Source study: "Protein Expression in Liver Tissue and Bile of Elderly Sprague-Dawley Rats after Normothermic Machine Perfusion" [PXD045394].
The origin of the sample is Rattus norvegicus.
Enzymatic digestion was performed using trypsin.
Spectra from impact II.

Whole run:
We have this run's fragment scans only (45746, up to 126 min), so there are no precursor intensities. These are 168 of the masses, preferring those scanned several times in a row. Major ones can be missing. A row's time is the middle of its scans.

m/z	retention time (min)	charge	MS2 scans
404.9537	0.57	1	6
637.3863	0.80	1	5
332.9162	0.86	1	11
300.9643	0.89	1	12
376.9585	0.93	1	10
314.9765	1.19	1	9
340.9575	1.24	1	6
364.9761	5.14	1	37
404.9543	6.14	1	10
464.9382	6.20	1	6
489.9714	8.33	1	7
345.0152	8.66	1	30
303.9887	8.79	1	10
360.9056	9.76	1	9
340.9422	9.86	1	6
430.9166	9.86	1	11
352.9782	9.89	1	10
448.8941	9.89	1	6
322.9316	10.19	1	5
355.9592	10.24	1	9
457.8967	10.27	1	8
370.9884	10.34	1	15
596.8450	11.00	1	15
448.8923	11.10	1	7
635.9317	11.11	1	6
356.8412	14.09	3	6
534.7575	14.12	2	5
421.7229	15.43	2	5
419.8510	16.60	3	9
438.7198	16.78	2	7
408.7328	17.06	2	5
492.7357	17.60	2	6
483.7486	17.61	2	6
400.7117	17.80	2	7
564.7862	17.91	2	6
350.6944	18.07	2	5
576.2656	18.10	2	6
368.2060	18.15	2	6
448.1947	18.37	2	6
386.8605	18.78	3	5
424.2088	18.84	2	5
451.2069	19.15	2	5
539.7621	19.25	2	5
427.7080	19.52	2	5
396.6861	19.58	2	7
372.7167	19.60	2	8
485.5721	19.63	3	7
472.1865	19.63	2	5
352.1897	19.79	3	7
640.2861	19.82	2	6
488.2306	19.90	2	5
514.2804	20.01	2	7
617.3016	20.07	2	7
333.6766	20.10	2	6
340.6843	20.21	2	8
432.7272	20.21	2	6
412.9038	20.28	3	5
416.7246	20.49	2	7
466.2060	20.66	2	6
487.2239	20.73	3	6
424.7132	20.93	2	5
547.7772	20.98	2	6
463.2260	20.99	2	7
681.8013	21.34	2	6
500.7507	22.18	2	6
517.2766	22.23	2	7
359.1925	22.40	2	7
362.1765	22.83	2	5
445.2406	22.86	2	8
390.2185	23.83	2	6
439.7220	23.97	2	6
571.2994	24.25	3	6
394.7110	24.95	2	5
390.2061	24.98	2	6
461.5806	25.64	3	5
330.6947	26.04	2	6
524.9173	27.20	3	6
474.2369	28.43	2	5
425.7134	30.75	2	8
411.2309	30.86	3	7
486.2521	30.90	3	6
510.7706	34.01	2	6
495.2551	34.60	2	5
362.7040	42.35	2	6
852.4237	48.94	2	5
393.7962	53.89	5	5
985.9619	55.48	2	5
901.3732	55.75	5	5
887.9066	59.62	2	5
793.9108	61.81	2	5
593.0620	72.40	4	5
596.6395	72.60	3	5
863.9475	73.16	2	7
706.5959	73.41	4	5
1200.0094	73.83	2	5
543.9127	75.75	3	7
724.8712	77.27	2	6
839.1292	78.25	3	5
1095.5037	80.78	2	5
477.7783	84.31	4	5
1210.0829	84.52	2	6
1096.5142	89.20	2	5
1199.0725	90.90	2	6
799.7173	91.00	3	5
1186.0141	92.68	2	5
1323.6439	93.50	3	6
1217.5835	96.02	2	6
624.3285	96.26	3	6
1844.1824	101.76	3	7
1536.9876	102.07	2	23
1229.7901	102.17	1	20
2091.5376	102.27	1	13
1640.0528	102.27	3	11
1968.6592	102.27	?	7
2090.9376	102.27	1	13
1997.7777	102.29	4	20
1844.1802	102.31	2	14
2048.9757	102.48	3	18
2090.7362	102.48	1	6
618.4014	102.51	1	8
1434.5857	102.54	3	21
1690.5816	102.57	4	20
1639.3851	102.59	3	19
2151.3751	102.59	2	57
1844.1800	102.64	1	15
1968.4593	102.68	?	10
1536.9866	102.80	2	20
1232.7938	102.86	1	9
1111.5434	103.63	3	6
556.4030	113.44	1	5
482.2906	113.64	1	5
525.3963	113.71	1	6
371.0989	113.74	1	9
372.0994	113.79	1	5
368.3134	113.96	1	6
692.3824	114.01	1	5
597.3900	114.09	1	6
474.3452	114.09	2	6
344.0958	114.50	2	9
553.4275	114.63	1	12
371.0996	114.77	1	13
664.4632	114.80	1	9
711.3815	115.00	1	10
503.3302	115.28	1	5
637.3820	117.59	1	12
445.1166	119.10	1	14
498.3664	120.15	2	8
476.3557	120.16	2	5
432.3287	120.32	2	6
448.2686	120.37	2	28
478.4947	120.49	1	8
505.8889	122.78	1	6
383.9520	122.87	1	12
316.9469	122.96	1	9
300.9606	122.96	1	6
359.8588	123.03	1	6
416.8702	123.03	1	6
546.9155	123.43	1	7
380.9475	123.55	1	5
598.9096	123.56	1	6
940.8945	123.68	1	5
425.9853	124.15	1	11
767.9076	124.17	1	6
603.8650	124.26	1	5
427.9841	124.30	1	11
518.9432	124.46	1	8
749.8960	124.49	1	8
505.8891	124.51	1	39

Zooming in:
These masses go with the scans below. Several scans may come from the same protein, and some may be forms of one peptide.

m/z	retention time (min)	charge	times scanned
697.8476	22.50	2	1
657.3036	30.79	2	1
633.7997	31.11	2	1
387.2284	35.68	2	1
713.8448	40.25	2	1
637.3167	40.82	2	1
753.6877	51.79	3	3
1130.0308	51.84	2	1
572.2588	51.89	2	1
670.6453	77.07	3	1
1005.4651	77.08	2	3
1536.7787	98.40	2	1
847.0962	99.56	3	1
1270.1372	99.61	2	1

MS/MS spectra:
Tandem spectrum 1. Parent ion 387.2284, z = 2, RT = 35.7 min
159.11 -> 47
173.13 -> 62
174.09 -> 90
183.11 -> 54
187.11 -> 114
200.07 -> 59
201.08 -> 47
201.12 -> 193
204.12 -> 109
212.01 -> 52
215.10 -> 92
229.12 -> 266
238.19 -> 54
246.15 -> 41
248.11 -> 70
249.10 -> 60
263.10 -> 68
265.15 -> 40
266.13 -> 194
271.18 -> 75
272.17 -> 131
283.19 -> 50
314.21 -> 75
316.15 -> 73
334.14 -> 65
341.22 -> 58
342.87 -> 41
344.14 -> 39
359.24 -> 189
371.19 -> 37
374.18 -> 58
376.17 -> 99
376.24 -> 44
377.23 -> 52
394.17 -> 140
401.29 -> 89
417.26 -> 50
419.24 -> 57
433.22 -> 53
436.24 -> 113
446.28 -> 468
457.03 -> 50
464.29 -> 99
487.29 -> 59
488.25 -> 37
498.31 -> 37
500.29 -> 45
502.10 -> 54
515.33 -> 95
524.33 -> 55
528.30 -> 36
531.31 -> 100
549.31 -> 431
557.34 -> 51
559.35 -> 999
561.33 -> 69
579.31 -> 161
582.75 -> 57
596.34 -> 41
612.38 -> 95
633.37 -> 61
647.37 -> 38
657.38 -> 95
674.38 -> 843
Shortlist: {"VDLSIAR": "98%"}
Peak labels:
| m/z | ion |
|---|---|
| 215.10 | b2 |
| 246.15 | y2 |
| 271.18 | y5-H2O²⁺ |
| 314.21 | LSI internal |
| 316.15 | DLS internal |
| 359.24 | y3 |
| 446.28 | y4 |
| 528.30 | b5 |
| 559.35 | y5 |
| 674.38 | y6 |

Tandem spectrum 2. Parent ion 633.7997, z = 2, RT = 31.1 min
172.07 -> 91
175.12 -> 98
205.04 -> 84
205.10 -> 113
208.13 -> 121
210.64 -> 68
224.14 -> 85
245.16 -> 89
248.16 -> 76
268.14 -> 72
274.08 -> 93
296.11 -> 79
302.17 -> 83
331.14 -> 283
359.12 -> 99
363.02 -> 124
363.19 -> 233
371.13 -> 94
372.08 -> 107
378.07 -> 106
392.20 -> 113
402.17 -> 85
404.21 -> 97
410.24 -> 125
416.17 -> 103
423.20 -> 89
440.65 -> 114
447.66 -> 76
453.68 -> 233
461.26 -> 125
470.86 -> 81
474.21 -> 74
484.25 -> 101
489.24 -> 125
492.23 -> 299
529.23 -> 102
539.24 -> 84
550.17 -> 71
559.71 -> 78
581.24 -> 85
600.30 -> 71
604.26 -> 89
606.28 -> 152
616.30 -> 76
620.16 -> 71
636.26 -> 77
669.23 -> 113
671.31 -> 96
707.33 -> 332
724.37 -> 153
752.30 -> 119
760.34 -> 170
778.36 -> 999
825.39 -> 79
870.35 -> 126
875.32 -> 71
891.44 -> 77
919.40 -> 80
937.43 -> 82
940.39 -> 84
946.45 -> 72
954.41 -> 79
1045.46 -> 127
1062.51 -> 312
Shortlist: {"GFGNIATNEDTK": "99%"}
Peak labels:
| m/z | ion |
|---|---|
| 205.10 | b2 |
| 248.16 | y2 |
| 359.12 | NED internal |
| 363.19 | y3 |
| 461.26 | a5 |
| 474.21 | y4-H2O |
| 489.24 | b5 |
| 492.23 | y4 |
| 606.28 | y5 |
| 707.33 | y6 |
| 760.34 | y7-H2O |
| 778.36 | y7 |
| 891.44 | y8 |
| 1045.46 | y10-NH3 |
| 1062.51 | y10 |

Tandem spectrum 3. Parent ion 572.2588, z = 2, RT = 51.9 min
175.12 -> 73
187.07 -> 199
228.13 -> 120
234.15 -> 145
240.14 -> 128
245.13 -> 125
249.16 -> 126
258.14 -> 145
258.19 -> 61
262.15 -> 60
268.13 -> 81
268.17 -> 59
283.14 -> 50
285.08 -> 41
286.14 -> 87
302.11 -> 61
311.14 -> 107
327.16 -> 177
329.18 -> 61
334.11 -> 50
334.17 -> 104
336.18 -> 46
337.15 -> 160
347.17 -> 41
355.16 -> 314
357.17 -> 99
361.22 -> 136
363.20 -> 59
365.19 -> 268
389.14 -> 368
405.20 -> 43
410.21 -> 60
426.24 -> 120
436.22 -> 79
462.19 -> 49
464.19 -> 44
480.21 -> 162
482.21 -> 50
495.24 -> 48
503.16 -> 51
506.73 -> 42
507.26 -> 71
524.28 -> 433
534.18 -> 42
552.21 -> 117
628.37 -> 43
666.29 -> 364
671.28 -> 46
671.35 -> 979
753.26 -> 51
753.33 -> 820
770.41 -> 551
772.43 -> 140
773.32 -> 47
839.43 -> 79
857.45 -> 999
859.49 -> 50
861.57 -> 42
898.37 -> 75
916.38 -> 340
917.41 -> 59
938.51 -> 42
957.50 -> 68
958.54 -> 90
Shortlist: {"GGLYSWDMSK": "99%"}
Peak labels:
| m/z | ion |
|---|---|
| 228.13 | b3 |
| 234.15 | y2 |
| 365.19 | y3 |
| 389.14 | SWD internal |
| 462.19 | y4-H2O |
| 480.21 | y4 |
| 506.73 | y8-NH3²⁺ |
| 552.21 | YSWD internal |
| 666.29 | y5 |
| 753.33 | y6 |
| 898.37 | y7-H2O |
| 916.38 | y7 |

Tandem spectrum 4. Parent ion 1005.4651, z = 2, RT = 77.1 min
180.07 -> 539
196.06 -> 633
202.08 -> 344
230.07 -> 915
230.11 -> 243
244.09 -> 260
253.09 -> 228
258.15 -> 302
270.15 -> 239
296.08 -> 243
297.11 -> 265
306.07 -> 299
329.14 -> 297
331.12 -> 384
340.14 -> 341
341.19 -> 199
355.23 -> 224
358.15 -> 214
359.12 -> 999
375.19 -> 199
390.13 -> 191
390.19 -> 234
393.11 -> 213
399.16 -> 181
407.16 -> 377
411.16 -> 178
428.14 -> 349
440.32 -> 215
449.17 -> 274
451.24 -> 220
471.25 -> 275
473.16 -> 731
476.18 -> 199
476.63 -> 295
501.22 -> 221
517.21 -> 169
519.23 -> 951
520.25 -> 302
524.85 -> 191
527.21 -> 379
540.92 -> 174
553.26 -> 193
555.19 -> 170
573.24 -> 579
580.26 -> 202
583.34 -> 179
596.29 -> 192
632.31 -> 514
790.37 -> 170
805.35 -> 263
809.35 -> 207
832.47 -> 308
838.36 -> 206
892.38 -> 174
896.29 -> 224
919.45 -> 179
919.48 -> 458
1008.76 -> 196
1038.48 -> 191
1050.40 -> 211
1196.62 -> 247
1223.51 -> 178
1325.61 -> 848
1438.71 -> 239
Shortlist: {"DNENVINEYSSILEDQK": "99%"}
Peak labels:
| m/z | ion |
|---|---|
| 202.08 | a2 |
| 230.07 | b2 |
| 258.15 | y2-NH3 |
| 331.12 | a3 |
| 359.12 | b3 |
| 390.19 | y3 |
| 407.16 | NEY internal |
| 451.24 | y8-H2O²⁺ |
| 473.16 | b4 |
| 519.23 | y4 |
| 919.48 | y8 |
| 1325.61 | y11 |
| 1438.71 | y12 |

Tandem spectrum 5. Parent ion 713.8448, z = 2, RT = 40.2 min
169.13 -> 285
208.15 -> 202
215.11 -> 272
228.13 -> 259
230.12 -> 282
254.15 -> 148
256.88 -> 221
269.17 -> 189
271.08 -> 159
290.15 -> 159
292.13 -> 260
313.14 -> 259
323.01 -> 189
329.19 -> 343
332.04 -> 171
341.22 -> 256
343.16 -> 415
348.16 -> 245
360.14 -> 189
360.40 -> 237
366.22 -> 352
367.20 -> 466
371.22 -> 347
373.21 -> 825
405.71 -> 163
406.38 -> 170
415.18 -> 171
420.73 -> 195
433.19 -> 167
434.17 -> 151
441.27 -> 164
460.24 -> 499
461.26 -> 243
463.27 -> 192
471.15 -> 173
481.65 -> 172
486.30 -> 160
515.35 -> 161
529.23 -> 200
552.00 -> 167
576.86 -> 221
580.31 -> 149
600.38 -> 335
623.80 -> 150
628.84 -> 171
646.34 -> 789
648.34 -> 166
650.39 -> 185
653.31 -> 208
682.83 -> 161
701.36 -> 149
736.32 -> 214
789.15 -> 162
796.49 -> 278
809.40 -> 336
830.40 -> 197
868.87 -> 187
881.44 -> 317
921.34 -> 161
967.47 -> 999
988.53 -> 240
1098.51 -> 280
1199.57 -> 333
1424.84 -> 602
Shortlist: {"LNTMSAYSVSPEK": "99%"}
Peak labels:
| m/z | ion |
|---|---|
| 228.13 | b2 |
| 329.19 | b3 |
| 373.21 | y3 |
| 460.24 | y4 |
| 646.34 | y6 |
| 809.40 | y7 |
| 1098.51 | y10 |
| 1199.57 | y11 |

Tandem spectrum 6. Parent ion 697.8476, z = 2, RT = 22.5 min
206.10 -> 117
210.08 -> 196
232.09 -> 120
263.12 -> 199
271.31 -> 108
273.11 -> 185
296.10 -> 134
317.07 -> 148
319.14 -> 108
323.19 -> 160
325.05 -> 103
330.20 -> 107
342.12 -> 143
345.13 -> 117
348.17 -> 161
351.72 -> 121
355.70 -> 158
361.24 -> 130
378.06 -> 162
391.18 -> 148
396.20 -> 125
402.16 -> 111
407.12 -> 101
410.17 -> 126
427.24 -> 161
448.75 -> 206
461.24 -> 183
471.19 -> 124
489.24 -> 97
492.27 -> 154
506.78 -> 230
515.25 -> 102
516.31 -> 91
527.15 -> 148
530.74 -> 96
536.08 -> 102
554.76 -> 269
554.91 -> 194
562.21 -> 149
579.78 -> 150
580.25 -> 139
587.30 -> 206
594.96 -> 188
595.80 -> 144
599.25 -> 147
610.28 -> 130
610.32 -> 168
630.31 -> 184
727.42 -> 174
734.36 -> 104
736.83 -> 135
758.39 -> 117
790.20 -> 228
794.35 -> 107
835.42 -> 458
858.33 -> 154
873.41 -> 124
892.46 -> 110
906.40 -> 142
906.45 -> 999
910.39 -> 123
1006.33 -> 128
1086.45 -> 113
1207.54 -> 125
Against scan 2, the neutral mass is about 128.10 Da heavier. Shared peaks include scan 2's b5. Shifted by that mass: scan 2's y5 to 734.36 (y6 here), y6 to 835.42 (y7 here), y7 to 906.45 (y8 here).
Shortlist: {"GFGNIATNEDTKK": "90%"}
Peak labels:
| m/z | ion |
|---|---|
| 489.24 | b5 |
| 587.30 | y11-NH3²⁺ |
| 595.80 | y11²⁺ |
| 734.36 | y6 |
| 835.42 | y7 |
| 906.45 | y8 |

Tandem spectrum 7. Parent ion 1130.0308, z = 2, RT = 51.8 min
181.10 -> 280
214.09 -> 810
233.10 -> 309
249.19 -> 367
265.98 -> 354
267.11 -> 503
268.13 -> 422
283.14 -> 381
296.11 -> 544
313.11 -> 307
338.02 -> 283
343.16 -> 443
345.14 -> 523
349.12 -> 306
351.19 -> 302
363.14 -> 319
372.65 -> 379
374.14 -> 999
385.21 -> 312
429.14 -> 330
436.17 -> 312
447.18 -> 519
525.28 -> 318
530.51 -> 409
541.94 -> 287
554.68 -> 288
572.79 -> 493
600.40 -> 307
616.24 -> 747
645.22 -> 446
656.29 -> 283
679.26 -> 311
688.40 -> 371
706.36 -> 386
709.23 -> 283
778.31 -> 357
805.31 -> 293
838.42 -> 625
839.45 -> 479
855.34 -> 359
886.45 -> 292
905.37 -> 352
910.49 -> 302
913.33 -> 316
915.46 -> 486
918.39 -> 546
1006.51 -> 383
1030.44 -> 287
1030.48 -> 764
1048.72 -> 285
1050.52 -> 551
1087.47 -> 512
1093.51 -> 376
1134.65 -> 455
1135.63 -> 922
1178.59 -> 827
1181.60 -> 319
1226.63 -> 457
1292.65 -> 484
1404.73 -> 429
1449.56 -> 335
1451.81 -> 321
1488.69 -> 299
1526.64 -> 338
Shortlist: {"GGETSEMYLIQPDTSSKPYR": "60%"}
Peak labels:
| m/z | ion |
|---|---|
| 345.14 | b4 |
| 1050.52 | y9 |
| 1178.59 | y10 |
| 1404.73 | y12 |

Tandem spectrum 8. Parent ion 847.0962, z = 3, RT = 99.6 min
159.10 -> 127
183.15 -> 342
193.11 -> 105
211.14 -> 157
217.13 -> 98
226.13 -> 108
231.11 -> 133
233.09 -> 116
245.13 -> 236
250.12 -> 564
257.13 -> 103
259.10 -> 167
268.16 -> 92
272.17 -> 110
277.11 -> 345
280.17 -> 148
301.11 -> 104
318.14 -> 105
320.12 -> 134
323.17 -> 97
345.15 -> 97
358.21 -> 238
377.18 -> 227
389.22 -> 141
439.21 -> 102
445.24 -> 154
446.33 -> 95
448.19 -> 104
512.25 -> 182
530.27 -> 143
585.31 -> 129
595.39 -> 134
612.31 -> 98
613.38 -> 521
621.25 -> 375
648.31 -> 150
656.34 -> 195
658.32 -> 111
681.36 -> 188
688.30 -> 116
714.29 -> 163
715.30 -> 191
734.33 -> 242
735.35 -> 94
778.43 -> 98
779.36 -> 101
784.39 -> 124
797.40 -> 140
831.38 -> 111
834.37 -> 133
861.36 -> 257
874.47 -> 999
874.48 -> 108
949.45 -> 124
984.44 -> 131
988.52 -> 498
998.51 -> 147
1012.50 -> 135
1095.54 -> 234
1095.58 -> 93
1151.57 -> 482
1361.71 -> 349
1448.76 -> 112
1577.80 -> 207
Shortlist: {"NYVEDIPFLSPIYNPQEVFVR": "99%"}
Peak labels:
| m/z | ion |
|---|---|
| 250.12 | a2 |
| 377.18 | b3 |
| 389.22 | y6²⁺ |
| 445.24 | PFLS internal |
| 621.25 | b5 |
| 681.36 | y11²⁺ |
| 734.33 | b6 |
| 831.38 | b7 |
| 874.48 | y7 |
| 988.52 | y8 |
| 1151.57 | y9 |
| 1361.71 | y11 |
| 1448.76 | y12 |

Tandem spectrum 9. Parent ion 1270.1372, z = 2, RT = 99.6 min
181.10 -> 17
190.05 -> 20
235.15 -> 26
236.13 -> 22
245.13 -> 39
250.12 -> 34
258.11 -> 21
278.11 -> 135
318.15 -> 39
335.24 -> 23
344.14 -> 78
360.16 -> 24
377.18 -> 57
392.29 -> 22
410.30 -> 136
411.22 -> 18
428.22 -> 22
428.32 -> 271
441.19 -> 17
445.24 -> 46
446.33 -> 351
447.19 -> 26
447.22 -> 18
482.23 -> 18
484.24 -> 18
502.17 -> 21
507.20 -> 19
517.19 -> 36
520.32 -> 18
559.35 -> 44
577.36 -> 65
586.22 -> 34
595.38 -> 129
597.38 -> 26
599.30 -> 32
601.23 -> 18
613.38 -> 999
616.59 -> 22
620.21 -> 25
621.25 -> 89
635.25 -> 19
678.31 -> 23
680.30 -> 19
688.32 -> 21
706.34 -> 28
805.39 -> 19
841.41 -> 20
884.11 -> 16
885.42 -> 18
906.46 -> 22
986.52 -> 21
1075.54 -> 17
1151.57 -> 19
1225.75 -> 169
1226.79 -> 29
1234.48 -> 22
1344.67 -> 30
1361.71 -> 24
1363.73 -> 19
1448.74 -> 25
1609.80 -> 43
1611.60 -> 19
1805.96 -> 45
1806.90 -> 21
Same neutral mass as scan 8, in a different charge state and at about the same time. Shared peaks include scan 8's b3, b5, y9, y11 and y12.
Shortlist: {"NYVEDIPFLSPIYNPQEVFVR": "90%"}
Peak labels:
| m/z | ion |
|---|---|
| 250.12 | a2 |
| 278.11 | b2 |
| 360.16 | b3-NH3 |
| 377.18 | b3 |
| 520.32 | y4 |
| 621.25 | b5 |
| 1151.57 | y9 |
| 1344.67 | y11-NH3 |
| 1361.71 | y11 |
| 1448.74 | y12 |
| 1805.96 | y15 |

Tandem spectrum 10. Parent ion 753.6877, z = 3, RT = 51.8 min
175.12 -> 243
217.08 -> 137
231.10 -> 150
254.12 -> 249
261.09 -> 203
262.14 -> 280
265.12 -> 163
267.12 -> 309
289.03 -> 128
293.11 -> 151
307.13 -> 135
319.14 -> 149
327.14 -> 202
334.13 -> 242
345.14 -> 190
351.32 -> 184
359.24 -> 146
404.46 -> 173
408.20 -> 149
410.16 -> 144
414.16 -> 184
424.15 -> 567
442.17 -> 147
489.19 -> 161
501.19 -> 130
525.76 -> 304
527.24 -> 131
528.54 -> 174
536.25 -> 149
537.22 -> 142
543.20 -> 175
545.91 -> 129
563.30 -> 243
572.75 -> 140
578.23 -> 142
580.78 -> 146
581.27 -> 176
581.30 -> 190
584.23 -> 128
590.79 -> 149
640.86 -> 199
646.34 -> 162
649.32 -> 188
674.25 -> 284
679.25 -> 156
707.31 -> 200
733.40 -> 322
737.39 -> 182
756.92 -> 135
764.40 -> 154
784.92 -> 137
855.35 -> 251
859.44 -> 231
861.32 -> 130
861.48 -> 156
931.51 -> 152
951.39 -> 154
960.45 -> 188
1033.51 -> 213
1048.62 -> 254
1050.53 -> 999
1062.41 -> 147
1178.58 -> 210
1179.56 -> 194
Shortlist: {"GGETSEMYLIQPDTSSKPYR": "90%"}
Peak labels:
| m/z | ion |
|---|---|
| 175.12 | y1 |
| 345.14 | b4 |
| 414.16 | b5-H2O |
| 424.15 | EMY internal |
| 525.76 | y9²⁺ |
| 543.20 | b6-H2O |
| 580.78 | y10-H2O²⁺ |
| 581.27 | y10-NH3²⁺ |
| 646.34 | y11²⁺ |
| 674.25 | b7-H2O |
| 737.39 | y6 |
| 1033.51 | y9-NH3 |
| 1050.53 | y9 |
| 1178.58 | y10 |

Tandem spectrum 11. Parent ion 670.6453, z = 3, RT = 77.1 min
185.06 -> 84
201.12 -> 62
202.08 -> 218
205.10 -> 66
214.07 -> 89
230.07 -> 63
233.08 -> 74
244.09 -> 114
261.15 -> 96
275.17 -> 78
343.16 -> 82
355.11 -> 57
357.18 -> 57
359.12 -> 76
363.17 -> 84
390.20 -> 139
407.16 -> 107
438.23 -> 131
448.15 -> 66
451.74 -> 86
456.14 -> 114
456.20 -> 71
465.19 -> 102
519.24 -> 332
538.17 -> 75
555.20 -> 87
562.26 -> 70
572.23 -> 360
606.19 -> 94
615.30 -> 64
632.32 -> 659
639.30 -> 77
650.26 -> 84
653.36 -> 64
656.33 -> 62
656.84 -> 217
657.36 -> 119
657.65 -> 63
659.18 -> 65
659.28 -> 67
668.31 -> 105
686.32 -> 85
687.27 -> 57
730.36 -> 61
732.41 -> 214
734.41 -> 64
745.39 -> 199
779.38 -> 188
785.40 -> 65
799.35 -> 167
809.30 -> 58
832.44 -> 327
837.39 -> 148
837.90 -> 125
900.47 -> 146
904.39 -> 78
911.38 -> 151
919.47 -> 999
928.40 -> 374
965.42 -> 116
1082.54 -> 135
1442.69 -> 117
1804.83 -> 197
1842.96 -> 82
The same neutral mass as scan 4, in a different charge state and at about the same time. Recurring here: scan 4's b3, y3, y4 and y8.
Shortlist: {"DNENVINEYSSILEDQK": "99%"}
Peak labels:
| m/z | ion |
|---|---|
| 201.12 | SI internal |
| 202.08 | a2 |
| 244.09 | NE internal |
| 275.17 | y2 |
| 357.18 | INE internal |
| 359.12 | b3 |
| 390.20 | y3 |
| 407.16 | NEY internal |
| 456.14 | b4-NH3 |
| 519.24 | y4 |
| 555.20 | b5-NH3 |
| 572.23 | b5 |
| 615.30 | y5-NH3 |
| 632.32 | y5 |
| 799.35 | b7 |
| 832.44 | y7 |
| 911.38 | b8-NH3 |
| 919.47 | y8 |
| 928.40 | b8 |
| 1082.54 | y9 |

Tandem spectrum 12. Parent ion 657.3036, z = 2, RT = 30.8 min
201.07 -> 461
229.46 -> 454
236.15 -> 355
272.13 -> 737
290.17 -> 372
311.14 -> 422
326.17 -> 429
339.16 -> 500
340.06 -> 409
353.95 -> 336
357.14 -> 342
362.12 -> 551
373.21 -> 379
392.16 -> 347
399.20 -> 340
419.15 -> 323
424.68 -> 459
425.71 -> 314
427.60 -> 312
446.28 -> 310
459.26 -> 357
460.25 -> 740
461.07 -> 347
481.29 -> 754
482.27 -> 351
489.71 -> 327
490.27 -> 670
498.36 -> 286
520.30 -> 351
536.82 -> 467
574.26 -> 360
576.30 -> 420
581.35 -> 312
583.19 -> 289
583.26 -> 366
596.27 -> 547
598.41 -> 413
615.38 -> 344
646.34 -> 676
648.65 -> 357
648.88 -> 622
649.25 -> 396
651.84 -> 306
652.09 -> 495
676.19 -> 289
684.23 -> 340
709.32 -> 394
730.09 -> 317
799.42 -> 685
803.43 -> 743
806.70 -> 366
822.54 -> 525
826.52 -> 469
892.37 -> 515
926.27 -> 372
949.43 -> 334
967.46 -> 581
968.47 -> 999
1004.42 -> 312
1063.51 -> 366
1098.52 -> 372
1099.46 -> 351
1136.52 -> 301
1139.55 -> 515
Against scan 5, the neutral mass is about 113.08 Da lighter. Recurring here: that scan's y3, y4, y6 and y10.
Shortlist: {"NTMSAYSVSPEK": "75%"}
Peak labels:
| m/z | ion |
|---|---|
| 373.21 | y3 |
| 460.25 | y4 |
| 646.34 | y6 |
| 967.46 | y9 |
| 1098.52 | y10 |

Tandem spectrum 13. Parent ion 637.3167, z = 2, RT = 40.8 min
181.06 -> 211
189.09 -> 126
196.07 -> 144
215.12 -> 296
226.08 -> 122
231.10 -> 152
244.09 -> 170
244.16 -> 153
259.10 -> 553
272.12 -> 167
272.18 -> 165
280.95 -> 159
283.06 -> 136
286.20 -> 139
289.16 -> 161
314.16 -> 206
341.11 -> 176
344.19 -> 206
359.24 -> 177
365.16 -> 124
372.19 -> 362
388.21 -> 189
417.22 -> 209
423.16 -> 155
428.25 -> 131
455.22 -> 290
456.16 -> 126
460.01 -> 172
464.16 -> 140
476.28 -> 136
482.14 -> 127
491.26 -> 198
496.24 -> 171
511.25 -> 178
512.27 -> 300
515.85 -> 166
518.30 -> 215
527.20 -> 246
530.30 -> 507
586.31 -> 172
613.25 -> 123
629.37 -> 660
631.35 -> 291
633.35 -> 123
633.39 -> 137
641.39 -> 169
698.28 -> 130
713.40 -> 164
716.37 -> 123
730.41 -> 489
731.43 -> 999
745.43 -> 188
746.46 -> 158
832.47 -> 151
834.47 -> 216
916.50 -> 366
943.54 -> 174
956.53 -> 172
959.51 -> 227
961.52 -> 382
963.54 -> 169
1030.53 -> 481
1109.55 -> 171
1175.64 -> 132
Shortlist: {"ENGGWTVIQNR": "99%"}
Peak labels:
| m/z | ion |
|---|---|
| 226.08 | b2-H2O |
| 244.09 | b2 |
| 289.16 | y2 |
| 341.11 | b4-NH3 |
| 417.22 | y3 |
| 530.30 | y4 |
| 629.37 | y5 |
| 713.40 | y6-NH3 |
| 730.41 | y6 |
| 916.50 | y7 |
| 1030.53 | y9 |

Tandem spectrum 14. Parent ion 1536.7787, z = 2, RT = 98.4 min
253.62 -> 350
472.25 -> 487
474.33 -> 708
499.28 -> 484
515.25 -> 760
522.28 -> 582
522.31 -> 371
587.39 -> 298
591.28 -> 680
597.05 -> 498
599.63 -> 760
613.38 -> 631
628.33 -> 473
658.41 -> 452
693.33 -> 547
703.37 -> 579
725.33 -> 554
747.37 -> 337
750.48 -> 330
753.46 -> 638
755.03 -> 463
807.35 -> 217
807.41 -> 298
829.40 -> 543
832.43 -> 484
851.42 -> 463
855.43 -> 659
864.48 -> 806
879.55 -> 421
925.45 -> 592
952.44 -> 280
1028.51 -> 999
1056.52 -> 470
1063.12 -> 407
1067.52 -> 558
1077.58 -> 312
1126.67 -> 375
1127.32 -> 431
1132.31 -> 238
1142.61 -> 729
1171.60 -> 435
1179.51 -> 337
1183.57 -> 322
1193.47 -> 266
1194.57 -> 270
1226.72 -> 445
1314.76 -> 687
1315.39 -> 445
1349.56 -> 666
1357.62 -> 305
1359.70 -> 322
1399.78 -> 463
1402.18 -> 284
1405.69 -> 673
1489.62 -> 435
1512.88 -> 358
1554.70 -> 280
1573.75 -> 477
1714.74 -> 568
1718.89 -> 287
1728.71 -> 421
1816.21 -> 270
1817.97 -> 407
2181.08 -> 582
Shortlist: {"NSIAELNSNINSVSETSSVTFQYLTLLK": "90%"}
Peak labels:
| m/z | ion |
|---|---|
| 474.33 | y4 |
| 515.25 | b5 |
| 628.33 | b6 |
| 750.48 | y6 |
| 829.40 | b8 |
| 925.45 | b9-H2O |
| 1056.52 | b10 |
| 1126.67 | y9 |
| 1399.78 | y12 |

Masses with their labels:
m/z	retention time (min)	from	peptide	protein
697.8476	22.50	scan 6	GFGNIATNEDTKK	Fgb
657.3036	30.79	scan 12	NTMSAYSVSPEK (uncertain)	Acp6, if the peptide is right
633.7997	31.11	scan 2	GFGNIATNEDTK	Fgb
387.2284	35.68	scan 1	VDLSIAR	Fgb (or a close relative)
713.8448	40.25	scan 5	LNTMSAYSVSPEK	Acp6
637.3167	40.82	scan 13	ENGGWTVIQNR	Fgb
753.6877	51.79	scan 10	GGETSEMYLIQPDTSSKPYR	Fgb
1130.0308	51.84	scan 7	GGETSEMYLIQPDTSSKPYR (uncertain)	Fgb, if the peptide is right
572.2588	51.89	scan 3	GGLYSWDMSK	Fgb
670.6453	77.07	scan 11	DNENVINEYSSILEDQK	Fgb
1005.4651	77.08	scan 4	DNENVINEYSSILEDQK	Fgb
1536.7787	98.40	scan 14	NSIAELNSNINSVSETSSVTFQYLTLLK	Fgb
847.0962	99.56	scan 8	NYVEDIPFLSPIYNPQEVFVR	Acp6
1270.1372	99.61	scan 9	NYVEDIPFLSPIYNPQEVFVR	Acp6

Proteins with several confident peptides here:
- Scans 1, 2, 3, 4, 6, 10, 11, 13 and 14: 8 peptides of Fibrinogen beta chain (Fgb, P14480). These scans cover residues 26-32, 113-140, 152-168, 236-255, 263-273, 290-302 and 437-446 of its 479 residues. 1 of the peptides could also come from a close relative. Scan 7 may belong here too.
- Scans 5, 8 and 9: 2 peptides of Lysophosphatidic acid phosphatase type 6 (Acp6, F6Q1U6). These scans cover residues 130-150 and 386-398 of its 413 residues. Scan 12 may belong here too.